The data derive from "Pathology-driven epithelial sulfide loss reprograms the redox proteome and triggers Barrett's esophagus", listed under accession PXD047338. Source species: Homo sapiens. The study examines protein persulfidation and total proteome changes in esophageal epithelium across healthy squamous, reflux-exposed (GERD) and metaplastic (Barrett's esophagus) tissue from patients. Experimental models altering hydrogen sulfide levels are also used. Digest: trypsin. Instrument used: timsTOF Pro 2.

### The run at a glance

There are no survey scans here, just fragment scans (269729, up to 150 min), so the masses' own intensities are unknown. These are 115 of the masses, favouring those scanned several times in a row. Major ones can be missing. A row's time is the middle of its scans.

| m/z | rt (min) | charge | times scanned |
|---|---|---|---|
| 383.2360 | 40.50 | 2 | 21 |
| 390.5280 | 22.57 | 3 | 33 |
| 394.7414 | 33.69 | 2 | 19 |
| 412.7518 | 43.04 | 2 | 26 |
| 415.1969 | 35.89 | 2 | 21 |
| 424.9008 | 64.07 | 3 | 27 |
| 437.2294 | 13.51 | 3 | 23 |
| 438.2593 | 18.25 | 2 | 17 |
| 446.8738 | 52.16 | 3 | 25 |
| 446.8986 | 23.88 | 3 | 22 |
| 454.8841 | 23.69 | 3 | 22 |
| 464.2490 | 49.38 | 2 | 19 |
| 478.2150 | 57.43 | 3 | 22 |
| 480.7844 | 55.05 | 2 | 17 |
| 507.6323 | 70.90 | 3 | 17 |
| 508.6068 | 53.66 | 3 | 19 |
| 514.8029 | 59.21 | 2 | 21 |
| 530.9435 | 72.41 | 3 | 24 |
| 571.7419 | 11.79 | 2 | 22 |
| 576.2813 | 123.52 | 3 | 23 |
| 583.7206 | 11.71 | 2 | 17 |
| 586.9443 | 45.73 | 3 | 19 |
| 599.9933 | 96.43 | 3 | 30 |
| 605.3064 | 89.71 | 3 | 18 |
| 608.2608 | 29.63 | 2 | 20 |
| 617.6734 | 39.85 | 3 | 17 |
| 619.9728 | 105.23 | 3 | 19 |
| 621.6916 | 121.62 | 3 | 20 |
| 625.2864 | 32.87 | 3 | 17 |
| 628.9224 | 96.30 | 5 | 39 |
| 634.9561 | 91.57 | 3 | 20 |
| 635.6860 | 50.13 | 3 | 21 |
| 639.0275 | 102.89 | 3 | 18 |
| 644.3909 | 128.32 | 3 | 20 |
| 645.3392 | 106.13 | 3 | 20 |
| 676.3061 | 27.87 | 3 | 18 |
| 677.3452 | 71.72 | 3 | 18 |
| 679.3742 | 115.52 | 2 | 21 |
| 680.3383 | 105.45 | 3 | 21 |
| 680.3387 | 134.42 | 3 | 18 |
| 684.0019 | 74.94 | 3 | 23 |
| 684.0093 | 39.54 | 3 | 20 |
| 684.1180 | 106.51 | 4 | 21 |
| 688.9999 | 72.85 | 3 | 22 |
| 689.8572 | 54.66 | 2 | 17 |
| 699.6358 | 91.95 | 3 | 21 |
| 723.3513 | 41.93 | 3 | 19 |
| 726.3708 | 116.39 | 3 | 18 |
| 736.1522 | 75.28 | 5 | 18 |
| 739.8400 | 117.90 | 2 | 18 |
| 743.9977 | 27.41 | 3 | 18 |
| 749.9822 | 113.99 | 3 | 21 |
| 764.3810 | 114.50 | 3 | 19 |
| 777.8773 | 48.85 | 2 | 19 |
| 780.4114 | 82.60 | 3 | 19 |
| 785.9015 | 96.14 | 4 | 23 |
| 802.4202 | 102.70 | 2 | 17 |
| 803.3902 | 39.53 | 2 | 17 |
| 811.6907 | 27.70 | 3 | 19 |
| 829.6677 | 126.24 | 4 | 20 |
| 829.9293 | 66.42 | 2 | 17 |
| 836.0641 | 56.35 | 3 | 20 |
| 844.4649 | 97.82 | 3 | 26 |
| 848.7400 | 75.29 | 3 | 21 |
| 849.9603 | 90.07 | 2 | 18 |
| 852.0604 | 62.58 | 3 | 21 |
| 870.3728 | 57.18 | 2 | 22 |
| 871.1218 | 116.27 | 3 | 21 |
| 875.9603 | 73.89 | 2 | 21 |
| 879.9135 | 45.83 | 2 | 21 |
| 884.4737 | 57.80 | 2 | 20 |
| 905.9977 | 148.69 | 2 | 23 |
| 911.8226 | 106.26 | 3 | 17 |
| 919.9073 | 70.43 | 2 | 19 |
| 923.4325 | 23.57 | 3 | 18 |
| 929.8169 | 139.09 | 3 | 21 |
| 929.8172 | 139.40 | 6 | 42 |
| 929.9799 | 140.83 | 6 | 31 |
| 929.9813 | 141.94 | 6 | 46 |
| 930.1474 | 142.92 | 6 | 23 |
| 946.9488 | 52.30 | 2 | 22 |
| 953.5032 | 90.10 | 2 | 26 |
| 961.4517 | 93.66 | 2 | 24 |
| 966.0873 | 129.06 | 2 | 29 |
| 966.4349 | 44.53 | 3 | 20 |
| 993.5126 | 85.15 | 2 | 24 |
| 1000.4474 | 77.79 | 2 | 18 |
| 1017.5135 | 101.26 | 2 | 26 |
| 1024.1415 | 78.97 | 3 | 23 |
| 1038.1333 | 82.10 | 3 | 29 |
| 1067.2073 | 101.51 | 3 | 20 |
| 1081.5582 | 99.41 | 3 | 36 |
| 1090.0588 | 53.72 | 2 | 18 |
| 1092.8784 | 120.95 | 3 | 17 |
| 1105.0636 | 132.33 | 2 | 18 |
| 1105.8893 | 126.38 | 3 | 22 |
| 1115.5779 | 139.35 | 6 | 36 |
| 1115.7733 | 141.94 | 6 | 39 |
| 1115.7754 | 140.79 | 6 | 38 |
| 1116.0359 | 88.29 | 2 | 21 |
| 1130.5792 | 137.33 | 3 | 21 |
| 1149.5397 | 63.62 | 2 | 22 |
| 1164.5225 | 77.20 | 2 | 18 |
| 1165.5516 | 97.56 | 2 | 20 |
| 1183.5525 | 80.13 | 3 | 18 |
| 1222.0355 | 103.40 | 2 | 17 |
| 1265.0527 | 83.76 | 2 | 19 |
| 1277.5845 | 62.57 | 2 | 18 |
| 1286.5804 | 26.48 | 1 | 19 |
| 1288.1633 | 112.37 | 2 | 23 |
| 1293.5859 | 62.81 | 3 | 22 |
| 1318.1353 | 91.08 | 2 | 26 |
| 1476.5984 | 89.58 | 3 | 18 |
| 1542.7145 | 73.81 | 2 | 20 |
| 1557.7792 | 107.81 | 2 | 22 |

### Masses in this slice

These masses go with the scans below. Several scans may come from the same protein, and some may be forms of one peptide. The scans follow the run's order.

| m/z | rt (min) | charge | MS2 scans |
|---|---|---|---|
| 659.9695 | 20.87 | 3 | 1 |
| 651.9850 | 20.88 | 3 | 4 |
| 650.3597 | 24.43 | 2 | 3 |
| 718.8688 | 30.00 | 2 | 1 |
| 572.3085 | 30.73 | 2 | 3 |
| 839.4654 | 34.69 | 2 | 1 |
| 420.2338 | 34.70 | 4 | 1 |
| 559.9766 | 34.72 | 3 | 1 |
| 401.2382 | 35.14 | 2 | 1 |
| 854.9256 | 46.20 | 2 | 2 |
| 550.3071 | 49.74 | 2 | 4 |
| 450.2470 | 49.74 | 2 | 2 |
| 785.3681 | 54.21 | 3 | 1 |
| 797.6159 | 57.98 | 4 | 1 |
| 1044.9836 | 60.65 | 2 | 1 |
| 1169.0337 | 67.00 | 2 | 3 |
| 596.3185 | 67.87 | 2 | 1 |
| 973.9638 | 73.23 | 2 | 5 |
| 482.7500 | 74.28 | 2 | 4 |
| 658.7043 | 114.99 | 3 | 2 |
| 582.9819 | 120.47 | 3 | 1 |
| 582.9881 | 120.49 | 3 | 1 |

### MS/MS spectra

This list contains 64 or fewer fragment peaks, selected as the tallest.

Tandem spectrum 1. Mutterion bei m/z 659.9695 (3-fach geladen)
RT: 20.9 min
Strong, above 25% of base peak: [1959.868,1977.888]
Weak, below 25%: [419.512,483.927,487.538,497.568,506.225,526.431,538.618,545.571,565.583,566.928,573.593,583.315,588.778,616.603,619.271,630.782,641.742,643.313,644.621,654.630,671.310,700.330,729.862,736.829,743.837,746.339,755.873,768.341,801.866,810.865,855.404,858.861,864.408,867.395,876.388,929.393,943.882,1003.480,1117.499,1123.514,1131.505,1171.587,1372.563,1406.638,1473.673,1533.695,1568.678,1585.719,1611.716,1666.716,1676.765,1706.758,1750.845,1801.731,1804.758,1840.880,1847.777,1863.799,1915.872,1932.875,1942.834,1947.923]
Marked peaks: {"b11++": 630.782, "y6-H2O": 700.330, "y13++": 755.873, "y7": 855.404, "b10": 1123.514, "y16-NH3": 1847.777, "parent": 1977.888}
Putative peptide: LNSEQSQALQHQQETGR + an aluminium ion in place of three protons (+23.958 Da) (site open)
Certainty: 30%
Also possible: other, 70%

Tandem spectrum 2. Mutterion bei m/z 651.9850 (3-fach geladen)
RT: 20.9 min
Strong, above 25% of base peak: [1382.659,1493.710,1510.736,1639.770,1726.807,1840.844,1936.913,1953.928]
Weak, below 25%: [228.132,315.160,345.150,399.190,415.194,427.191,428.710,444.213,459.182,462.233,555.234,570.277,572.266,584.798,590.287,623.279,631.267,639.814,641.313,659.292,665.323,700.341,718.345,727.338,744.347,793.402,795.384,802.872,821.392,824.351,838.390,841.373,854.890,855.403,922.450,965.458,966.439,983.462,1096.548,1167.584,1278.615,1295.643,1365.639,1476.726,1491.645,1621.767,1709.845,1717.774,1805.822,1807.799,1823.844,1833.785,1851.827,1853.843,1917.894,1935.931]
Marked peaks: {"b2": 228.132, "internal QSQA": 415.194, "b4": 444.213, "internal NSEQ": 459.182, "y4": 462.233, "b5-NH3": 555.234, "b5": 572.266, "y5": 590.287, "y11-NH3++": 639.814, "b6": 659.292, "y6-H2O": 700.341, "y6": 718.345, "b14-NH3++": 802.872, "b8-NH3": 841.373, "y7": 855.403, "y8-H2O": 965.458, "y8-NH3": 966.439, "y8": 983.462, "y9": 1096.548, "y10": 1167.584, "y11-NH3": 1278.615, "y11": 1295.643, "y12-NH3": 1365.639, "y12": 1382.659, "y13-NH3": 1493.710, "y13": 1510.736, "b14": 1621.767, "y14": 1639.770, "y15": 1726.807, "y16": 1840.844, "parent": 1953.928}
Putative peptide: LNSEQSQALQHQQETGR
Certainty: 99%
Also possible: -

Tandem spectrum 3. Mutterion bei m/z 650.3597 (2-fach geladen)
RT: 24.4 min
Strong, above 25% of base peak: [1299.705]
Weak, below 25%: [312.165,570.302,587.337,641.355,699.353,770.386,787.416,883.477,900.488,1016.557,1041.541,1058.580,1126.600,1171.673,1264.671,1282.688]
Marked peaks: {"y4-NH3": 570.302, "y4": 587.337, "parent-H2O++": 641.355, "y5-NH3": 699.353, "y6-NH3": 770.386, "y6": 787.416, "y7-NH3": 883.477, "y7": 900.488, "y9-NH3": 1041.541, "y9": 1058.580, "y10": 1171.673, "parent": 1299.705}
Putative peptide: QLSALAEQQRR
Certainty: 99%
Also possible: -

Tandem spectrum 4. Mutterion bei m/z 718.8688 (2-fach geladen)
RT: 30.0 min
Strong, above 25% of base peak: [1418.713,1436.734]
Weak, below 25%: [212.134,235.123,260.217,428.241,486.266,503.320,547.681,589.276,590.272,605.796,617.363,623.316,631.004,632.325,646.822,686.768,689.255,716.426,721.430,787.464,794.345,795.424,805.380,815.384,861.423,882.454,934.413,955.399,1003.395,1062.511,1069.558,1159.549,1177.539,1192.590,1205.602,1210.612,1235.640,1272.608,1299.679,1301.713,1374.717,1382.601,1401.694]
Marked peaks: {"b2": 235.123, "y4": 503.320, "b10++": 589.276, "b7": 805.380, "b8": 934.413, "b9": 1062.511, "b10-H2O": 1159.549, "b10": 1177.539, "b11-H2O": 1272.608, "y11": 1299.679, "parent": 1436.734}
Putative peptide: HPQAEEIEKDIK
Certainty: 99%
Also possible: -

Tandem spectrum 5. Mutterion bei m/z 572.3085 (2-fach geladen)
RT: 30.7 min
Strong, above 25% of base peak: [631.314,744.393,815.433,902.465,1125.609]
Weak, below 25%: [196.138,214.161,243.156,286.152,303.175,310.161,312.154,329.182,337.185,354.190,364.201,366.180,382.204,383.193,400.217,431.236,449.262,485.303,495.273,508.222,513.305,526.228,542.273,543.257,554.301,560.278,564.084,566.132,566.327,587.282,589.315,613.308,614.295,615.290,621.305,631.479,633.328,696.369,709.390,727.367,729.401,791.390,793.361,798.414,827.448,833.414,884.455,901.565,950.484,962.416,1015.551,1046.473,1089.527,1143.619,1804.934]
Against scan 3, the neutral mass is about 156.10 Da lighter. Shifted by that mass: that scan's y4 to 431.236 (y3 here), y6 to 631.314 (y5 here), y7 to 744.393 (y6 here), y9 to 902.465 (y8 here), y10 to 1015.551 (y9 here).
Marked peaks: {"y2-NH3": 286.152, "y2": 303.175, "b3-NH3": 312.154, "b3": 329.182, "b4-H2O": 382.204, "b4-NH3": 383.193, "b4": 400.217, "y3": 431.236, "a5": 485.303, "b5": 513.305, "y4-H2O": 542.273, "y4-NH3": 543.257, "y4": 560.278, "b6-H2O": 566.327, "y5-H2O": 613.308, "y5-NH3": 614.295, "y5": 631.314, "y6-NH3": 727.367, "y6": 744.393, "y7-NH3": 798.414, "y7": 815.433, "y8-H2O": 884.455, "y8": 902.465, "y9": 1015.551}
Putative peptide: QLSALAEQQR
Certainty: 99%
Also possible: -

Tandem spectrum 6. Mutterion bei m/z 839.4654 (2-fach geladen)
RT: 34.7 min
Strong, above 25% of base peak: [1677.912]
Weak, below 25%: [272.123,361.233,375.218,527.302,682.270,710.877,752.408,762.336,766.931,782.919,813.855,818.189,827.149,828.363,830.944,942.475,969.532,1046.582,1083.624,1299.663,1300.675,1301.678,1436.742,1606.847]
Marked peaks: {"b3-H2O": 361.233, "y3": 375.218, "y13++": 782.919, "parent-NH3++": 830.944, "b9": 1046.582, "y11": 1299.663, "y11 13C": 1300.675, "y11 13C2": 1301.678, "y12": 1436.742, "parent": 1677.912}
Putative peptide: LKHPQAEEIEKDIK
Certainty: 90%
Also possible: -

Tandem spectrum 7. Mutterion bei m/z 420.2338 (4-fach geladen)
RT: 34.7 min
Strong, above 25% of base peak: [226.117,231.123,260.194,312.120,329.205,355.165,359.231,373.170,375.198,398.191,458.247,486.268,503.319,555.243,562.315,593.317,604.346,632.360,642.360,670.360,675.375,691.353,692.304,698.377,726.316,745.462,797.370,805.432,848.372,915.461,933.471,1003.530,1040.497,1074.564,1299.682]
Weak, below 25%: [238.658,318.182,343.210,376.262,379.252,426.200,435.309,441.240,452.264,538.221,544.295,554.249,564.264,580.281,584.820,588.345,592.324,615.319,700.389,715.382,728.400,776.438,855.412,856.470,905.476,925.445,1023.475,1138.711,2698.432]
Marked peaks: {"y2": 260.194, "internal EKD": 373.170, "b3": 379.252, "internal PQAE": 426.200, "y4": 503.319, "internal PQAEE": 555.243, "b5": 604.346, "y5": 632.360, "y7-H2O": 856.470, "a8": 905.476, "b8-H2O": 915.461, "b8": 933.471, "y8": 1003.530, "y9": 1074.564, "y11": 1299.682}
Putative peptide: LKHPQAEEIEKDIK
Certainty: 99%
Also possible: -

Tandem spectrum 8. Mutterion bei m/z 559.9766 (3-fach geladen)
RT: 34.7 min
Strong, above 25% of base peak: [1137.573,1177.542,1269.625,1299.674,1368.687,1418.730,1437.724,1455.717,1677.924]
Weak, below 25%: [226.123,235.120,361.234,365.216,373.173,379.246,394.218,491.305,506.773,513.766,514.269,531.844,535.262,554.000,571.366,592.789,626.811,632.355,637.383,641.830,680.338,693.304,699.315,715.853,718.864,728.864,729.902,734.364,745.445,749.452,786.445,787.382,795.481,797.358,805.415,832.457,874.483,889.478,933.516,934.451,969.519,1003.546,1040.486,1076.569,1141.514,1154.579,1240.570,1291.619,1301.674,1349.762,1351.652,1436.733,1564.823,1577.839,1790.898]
Same neutral mass as scan 7, at another charge and at about the same time. Shared peaks include that scan's b3, y5, y8 and y11.
Marked peaks: {"b3-H2O": 361.234, "internal EKD": 373.173, "b3": 379.246, "y5": 632.355, "y11-NH3++": 641.830, "y12++": 718.864, "y6": 745.445, "y7": 874.483, "y8": 1003.546, "y11": 1299.674, "b12": 1418.730, "y12": 1436.733, "y13": 1564.823}
Putative peptide: LKHPQAEEIEKDIK
Certainty: 99%
Also possible: -

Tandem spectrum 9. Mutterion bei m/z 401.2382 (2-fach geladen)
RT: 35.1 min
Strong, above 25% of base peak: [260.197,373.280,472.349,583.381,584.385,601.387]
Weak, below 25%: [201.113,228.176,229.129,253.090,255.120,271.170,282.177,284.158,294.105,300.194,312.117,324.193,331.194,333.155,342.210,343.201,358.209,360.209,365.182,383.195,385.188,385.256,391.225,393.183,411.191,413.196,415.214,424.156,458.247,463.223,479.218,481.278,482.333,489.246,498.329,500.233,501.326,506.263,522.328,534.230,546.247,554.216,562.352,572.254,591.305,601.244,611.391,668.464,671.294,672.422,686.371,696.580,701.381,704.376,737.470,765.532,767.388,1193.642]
Marked peaks: {"y2": 260.197, "b3-H2O": 312.117, "y3": 373.280, "b4-H2O": 411.191, "y4": 472.349, "y5-H2O": 583.381, "y5": 601.387, "y6": 672.422}
Putative peptide: EAEVLLK
Certainty: 99%
Also possible: -

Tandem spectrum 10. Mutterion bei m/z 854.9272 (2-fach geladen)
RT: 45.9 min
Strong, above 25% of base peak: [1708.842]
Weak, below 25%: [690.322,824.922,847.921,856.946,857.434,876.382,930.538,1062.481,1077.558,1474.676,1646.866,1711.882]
Marked peaks: {"b5": 690.322, "b7": 876.382, "b9": 1062.481, "b13-NH3": 1474.676, "parent": 1708.842}
Putative peptide: RFQEEADSVSQTLAK
Certainty: 60%
Also possible: other, 40%

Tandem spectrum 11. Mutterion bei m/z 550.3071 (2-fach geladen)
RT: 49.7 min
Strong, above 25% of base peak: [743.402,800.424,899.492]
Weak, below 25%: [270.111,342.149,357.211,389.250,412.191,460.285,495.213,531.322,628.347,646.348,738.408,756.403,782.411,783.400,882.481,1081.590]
Marked peaks: {"b4": 357.211, "y3": 389.250, "y4": 460.285, "y5": 531.322, "y6": 646.348, "y7": 743.402, "y8-H2O": 782.411, "y8-NH3": 783.400, "y8": 800.424, "y9": 899.492}
Putative peptide: SLVGPDAATIR
Certainty: 99%
Also possible: -

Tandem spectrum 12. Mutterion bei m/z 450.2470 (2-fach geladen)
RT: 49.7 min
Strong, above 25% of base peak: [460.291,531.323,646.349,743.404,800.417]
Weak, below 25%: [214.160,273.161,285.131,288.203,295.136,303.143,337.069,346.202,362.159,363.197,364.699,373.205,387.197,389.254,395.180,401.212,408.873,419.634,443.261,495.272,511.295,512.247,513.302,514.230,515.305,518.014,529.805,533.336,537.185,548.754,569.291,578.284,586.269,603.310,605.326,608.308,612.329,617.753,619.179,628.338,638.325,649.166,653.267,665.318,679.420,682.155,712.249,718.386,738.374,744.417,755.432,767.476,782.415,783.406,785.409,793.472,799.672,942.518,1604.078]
Against scan 11, this peptide measures about 200.12 Da lighter. The peaks in common include scan 11's y3, y4, y5, y6, y7 and y8.
Marked peaks: {"y2": 288.203, "y7-H2O++": 363.197, "y3": 389.254, "y4-NH3": 443.261, "y4": 460.291, "y5": 531.323, "internal PDAATI": 569.291, "y6-H2O": 628.338, "y6": 646.349, "y7": 743.404, "y8-H2O": 782.415, "y8-NH3": 783.406, "y8": 800.417}
Putative peptide: VGPDAATIR
Certainty: 99%
Also possible: -

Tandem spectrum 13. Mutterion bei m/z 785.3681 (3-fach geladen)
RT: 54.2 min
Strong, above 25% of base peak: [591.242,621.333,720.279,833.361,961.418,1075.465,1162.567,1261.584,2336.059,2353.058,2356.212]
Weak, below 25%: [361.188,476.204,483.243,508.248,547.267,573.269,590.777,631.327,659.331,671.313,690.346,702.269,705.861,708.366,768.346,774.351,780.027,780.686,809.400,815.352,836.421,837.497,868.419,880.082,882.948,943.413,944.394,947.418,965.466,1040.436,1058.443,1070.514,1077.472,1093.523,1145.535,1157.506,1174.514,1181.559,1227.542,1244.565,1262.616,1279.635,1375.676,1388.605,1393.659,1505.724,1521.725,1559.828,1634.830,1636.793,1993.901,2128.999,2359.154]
Marked peaks: {"y3": 361.188, "y4": 476.204, "b8++": 483.243, "b4": 508.248, "b9++": 547.267, "b10++": 590.777, "y5": 591.242, "b5": 621.333, "b6-H2O": 690.346, "y6-H2O": 702.269, "b6": 708.366, "y6": 720.279, "b14-NH3++": 809.400, "y7-H2O": 815.352, "y7": 833.361, "b7": 836.421, "y8-H2O": 943.413, "y8-NH3": 944.394, "y8": 961.418, "b8": 965.466, "y9-NH3": 1058.443, "y9": 1075.465, "b9": 1093.523, "y10-NH3": 1157.506, "b10-H2O": 1162.567, "y10": 1174.514, "y11": 1261.584, "b11-NH3": 1262.616, "b11": 1279.635, "b12-H2O": 1375.676, "b12": 1393.659, "b13": 1521.725, "b14": 1634.830, "b17": 1993.901}
Putative peptide: QHELLSQEQSVNQLEDDGER
Certainty: 99%
Also possible: -

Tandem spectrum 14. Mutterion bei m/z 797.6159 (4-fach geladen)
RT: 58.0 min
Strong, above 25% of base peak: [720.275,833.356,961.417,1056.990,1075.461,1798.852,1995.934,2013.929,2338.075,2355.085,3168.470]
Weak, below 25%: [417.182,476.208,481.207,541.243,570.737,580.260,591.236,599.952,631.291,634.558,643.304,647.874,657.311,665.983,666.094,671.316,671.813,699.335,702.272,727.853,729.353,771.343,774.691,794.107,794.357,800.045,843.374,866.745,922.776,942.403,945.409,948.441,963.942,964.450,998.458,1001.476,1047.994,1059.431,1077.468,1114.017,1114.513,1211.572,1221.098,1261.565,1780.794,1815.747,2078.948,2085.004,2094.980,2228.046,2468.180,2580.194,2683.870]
Relative to scan 13, the neutral mass is about 833.35 Da heavier. Recurring here: scan 13's y4, y5, y6, y7, y8, y9 and y11. Moved by the same mass, divided by the ion's charge: scan 13's b8 to 1798.852 (b14 here), b9++ to 963.942 (b15++ here), b13 to 2355.085 (b19 here), b14 to 2468.180 (b20 here).
Marked peaks: {"y7++": 417.182, "y4": 476.208, "y8++": 481.207, "b8-H2O++": 541.243, "y5": 591.236, "y11++": 631.291, "b10++": 671.316, "y6-H2O": 702.272, "y6": 720.275, "b11++": 727.853, "y7": 833.356, "y23+++": 922.776, "b7-NH3": 945.409, "y8": 961.417, "b15++": 963.942, "b15++ 13C": 964.450, "b16-H2O++": 998.458, "b17-H2O++": 1047.994, "b17++": 1056.990, "y9": 1075.461, "b18++": 1114.017, "b18++ 13C": 1114.513, "y11": 1261.565, "b14-H2O": 1780.794, "b14": 1798.852, "b16-H2O": 1995.934, "b16": 2013.929, "b17-H2O": 2094.980, "b19-NH3": 2338.075, "b19": 2355.085, "b20": 2468.180, "b21-NH3": 2580.194}
Putative peptide: EYEHFKQHELLSQEQSVNQLEDDGER
Certainty: 90%
Also possible: -

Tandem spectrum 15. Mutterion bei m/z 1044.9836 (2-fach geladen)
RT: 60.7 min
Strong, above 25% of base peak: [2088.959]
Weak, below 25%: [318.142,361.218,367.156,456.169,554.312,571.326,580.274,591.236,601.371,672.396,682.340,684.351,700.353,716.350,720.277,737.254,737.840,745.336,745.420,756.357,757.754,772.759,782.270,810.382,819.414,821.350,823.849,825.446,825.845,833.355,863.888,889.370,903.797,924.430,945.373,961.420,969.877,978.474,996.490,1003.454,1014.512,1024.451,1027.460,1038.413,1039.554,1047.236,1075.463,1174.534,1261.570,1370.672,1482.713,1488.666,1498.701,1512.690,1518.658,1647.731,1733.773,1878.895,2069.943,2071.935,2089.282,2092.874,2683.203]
Against scan 13, the neutral mass is about 265.13 Da lighter. The peaks in common include scan 13's y5, y6, y7, y8, y9, y10 and y11. Shifted by that mass: that scan's b8 to 700.353 (b6 here), b11 to 1014.512 (b9 here).
Marked peaks: {"y5": 591.236, "b6-H2O": 682.340, "b6": 700.353, "y6": 720.277, "y7": 833.355, "y8": 961.420, "b9-H2O": 996.490, "b9": 1014.512, "y9": 1075.463, "y10": 1174.534, "y11": 1261.570, "y13": 1518.658, "y15": 1733.773, "parent": 2088.959}
Putative peptide: ELLSQEQSVNQLEDDGER
Certainty: 99%
Also possible: -

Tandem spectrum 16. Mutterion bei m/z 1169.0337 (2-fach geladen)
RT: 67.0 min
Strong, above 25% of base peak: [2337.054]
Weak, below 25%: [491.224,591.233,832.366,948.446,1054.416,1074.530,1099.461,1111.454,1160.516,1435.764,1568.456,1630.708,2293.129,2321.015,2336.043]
Against scan 13, this peptide measures about 17.03 Da lighter. The peaks in common include that scan's y5. Shifted by that mass: that scan's b4 to 491.224, b8 to 948.446.
Marked peaks: {"b4": 491.224, "y5": 591.233, "b8": 948.446, "parent-NH3++": 1160.516, "parent": 2337.054}
Putative peptide: (-17.03)-QHELLSQEQSVNQLEDDGER
Certainty: 60%
Also possible: other, 40%

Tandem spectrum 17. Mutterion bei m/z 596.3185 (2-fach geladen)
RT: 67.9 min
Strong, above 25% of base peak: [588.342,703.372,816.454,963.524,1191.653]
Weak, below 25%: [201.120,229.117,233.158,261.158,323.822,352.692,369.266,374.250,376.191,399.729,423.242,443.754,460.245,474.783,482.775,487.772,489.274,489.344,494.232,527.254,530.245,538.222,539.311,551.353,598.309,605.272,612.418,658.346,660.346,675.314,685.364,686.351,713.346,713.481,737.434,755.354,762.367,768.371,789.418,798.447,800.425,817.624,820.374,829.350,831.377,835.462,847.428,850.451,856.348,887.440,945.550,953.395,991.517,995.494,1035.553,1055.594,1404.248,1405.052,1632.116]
Marked peaks: {"a2": 201.120, "b2": 229.117, "internal LF": 261.158, "y3": 374.250, "b3": 376.191, "y7-H2O++": 399.729, "b4": 489.274, "y5": 588.342, "b6-H2O": 685.364, "y6-NH3": 686.351, "b6": 703.372, "y7-H2O": 798.447, "y7": 816.454, "y8": 963.524}
Putative peptide: DLFLDVDKAR
Certainty: 99%
Also possible: -

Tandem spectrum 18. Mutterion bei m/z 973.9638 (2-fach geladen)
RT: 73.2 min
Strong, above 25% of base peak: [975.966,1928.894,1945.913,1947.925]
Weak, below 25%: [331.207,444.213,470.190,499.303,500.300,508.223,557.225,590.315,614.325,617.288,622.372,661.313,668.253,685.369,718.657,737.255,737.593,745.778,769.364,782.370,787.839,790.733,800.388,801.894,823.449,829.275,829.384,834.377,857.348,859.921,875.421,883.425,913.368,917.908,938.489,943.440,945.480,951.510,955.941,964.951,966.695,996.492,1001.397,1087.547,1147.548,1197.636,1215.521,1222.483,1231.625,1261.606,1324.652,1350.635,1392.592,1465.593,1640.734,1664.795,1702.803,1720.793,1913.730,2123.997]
Marked peaks: {"y3": 331.207, "y5": 499.303, "y6": 614.325, "y7": 685.369, "b6-H2O": 782.370, "y14-H2O++": 787.839, "b6": 800.388, "y9": 945.480, "parent-H2O++": 964.951, "y11": 1147.548, "y15": 1720.793}
Putative peptide: ILQQDW(+15.99)SDLM(+15.99)ADPAGVR
Certainty: 35%
Also possible: other, 65%

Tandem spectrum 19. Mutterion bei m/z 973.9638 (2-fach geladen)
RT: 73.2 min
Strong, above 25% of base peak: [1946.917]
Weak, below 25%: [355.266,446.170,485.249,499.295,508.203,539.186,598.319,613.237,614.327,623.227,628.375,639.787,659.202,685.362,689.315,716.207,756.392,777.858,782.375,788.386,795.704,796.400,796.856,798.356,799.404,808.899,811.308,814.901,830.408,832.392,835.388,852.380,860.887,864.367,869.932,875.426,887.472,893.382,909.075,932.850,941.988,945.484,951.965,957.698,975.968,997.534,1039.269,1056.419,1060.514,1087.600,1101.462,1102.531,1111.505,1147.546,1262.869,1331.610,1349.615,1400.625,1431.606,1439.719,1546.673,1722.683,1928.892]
Marked peaks: {"internal QDW(+15.99)": 446.170, "y5": 499.295, "b5": 598.319, "y6": 614.327, "y7": 685.362, "b6-H2O": 782.375, "y14++": 796.856, "y8": 832.392, "y15-NH3++": 852.380, "y15++": 860.887, "y9": 945.484, "y10": 1060.514, "y11": 1147.546, "y12-H2O": 1331.610, "y12": 1349.615, "b12-NH3": 1431.606}
Putative peptide: ILQQDW(+15.99)SDLM(+15.99)ADPAGVR
Certainty: 90%
Also possible: -

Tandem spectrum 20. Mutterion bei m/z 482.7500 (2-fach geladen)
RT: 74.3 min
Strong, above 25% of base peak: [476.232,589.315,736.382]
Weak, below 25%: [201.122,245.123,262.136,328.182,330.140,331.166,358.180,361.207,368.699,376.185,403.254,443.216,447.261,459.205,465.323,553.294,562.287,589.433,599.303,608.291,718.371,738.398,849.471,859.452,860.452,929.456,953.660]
Relative to scan 17, this peptide measures about 227.14 Da lighter. The peaks in common include scan 17's b3. Shifted by that mass: scan 17's y5 to 361.207 (y3 here), y7 to 589.315 (y5 here), y8 to 736.382 (y6 here).
Marked peaks: {"a2": 201.122, "y2": 262.136, "internal LDV": 328.182, "b3-H2O": 358.180, "y3": 361.207, "y6++": 368.699, "b3": 376.185, "y4-NH3": 459.205, "y4": 476.232, "y5": 589.315, "y6-H2O": 718.371, "y6": 736.382, "y7": 849.471}
Putative peptide: DLFLDVDK
Certainty: 99%
Also possible: -

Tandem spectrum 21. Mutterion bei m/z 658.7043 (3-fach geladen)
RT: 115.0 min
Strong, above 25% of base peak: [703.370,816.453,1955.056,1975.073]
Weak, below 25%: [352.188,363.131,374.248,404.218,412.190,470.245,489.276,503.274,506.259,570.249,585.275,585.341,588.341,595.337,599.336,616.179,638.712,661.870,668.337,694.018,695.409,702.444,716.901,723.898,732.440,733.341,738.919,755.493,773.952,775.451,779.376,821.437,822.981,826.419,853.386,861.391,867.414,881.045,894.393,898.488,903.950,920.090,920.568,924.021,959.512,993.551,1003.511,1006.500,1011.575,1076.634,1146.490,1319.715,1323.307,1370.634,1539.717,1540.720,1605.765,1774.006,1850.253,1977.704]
Compared with scan 17, the neutral mass is about 782.47 Da heavier. Shared peaks include that scan's y3, y5 and y7. Moved by the same mass: that scan's b2 to 1011.575 (b9 here).
Marked peaks: {"y6++": 352.188, "y3": 374.248, "y4": 489.276, "y5": 588.341, "y6": 703.370, "y12++": 716.901, "y7": 816.453, "y14++": 822.981, "b8": 898.488, "b9-H2O": 993.551, "b9": 1011.575, "y11": 1319.715, "y15": 1774.006}
Putative peptide: EAEVLLKDLFLDVDKAR
Certainty: 99%
Also possible: -

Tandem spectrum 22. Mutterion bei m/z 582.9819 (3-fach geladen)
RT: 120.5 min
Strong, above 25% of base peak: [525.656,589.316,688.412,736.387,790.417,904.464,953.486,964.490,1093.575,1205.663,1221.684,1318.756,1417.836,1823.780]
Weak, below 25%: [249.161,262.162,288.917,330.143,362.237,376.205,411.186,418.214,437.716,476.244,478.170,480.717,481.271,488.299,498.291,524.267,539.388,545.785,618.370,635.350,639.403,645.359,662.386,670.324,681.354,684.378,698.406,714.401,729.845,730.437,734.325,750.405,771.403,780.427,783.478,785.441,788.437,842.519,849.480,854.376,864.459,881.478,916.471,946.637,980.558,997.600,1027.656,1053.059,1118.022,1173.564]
Against scan 20, this peptide measures about 782.44 Da heavier. Recurring here: scan 20's y4, y5, y6 and y7.
Marked peaks: {"b4-H2O": 411.186, "y4": 476.244, "b5-H2O": 524.267, "y5": 589.316, "y6": 736.387, "y7": 849.480, "b8-NH3": 881.478, "y8": 964.490, "y10": 1205.663, "y11": 1318.756, "y12": 1417.836}
Putative peptide: EAEVLLKDLFLDVDK
Certainty: 90%
Also possible: -

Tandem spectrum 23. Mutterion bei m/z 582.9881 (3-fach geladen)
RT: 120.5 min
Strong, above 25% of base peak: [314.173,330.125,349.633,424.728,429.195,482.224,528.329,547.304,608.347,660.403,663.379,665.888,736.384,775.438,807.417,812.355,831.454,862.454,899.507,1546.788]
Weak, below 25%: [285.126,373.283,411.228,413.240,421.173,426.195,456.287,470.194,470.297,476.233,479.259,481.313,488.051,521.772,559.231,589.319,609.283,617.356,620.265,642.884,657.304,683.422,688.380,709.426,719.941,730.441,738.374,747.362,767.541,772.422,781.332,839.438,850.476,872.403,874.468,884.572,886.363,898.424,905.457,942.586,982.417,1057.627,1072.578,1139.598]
The same precursor as scan 22 and at about the same time. The peaks in common include scan 22's y4, y5 and y6.
Marked peaks: {"b3": 330.125, "b4": 429.195, "y4": 476.233, "y5": 589.319, "y12++": 709.426, "y6": 736.384, "y7-H2O": 831.454}
Putative peptide: EAEVLLKDLFLDVDK
Certainty: 90%
Also possible: -

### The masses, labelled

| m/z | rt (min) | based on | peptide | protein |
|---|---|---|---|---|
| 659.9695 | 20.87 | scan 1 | LNSEQSQALQHQQETGR and an aluminium ion in place of three protons (+23.958 Da), position not fixed by the fragments (only a guess) | EVPL, if the peptide is right |
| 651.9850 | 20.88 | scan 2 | LNSEQSQALQHQQETGR | EVPL |
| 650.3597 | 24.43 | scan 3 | QLSALAEQQRR | EVPL (or a close relative) |
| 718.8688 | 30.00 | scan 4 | HPQAEEIEKDIK | EVPL |
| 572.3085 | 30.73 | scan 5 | QLSALAEQQR | EVPL (or a close relative) |
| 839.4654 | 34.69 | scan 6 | LKHPQAEEIEKDIK | EVPL |
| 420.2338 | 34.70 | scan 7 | LKHPQAEEIEKDIK | EVPL |
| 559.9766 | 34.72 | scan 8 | LKHPQAEEIEKDIK | EVPL |
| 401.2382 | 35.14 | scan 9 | EAEVLLK | EVPL (or a close relative) |
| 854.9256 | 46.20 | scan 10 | RFQEEADSVSQTLAK (uncertain) | EVPL, if the peptide is right |
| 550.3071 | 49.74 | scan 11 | SLVGPDAATIR | EVPL |
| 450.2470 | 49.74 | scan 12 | VGPDAATIR | EVPL |
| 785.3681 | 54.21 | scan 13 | QHELLSQEQSVNQLEDDGER | EVPL |
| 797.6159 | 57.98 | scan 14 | EYEHFKQHELLSQEQSVNQLEDDGER | EVPL |
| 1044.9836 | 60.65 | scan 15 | ELLSQEQSVNQLEDDGER | EVPL |
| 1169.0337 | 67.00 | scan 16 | (-17.03)-QHELLSQEQSVNQLEDDGER (uncertain) | EVPL, if the peptide is right |
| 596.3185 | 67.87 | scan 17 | DLFLDVDKAR | EVPL (or a close relative) |
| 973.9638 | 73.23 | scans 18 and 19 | ILQQDW(+15.99)SDLM(+15.99)ADPAGVR | EVPL (or a close relative) |
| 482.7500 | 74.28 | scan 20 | DLFLDVDK | EVPL (or a close relative) |
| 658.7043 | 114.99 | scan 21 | EAEVLLKDLFLDVDKAR | EVPL (or a close relative) |
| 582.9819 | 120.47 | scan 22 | EAEVLLKDLFLDVDK | EVPL (or a close relative) |
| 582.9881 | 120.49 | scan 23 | EAEVLLKDLFLDVDK | EVPL (or a close relative) |

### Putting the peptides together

- Scans 2, 3, 4, 5, 6, 7, 8, 9, 11, 12, 13, 14, 15, 17, 19, 20, 21, 22 and 23: 16 peptides of Envoplakin (EVPL, Q92817). These scans cover residues 69-85, 89-105, 107-120, 198-208, 238-265 and 267-292 of its 2033 residues. 8 of the peptides could also come from a close relative. Scans 1, 10, 16 and 18 may belong here too.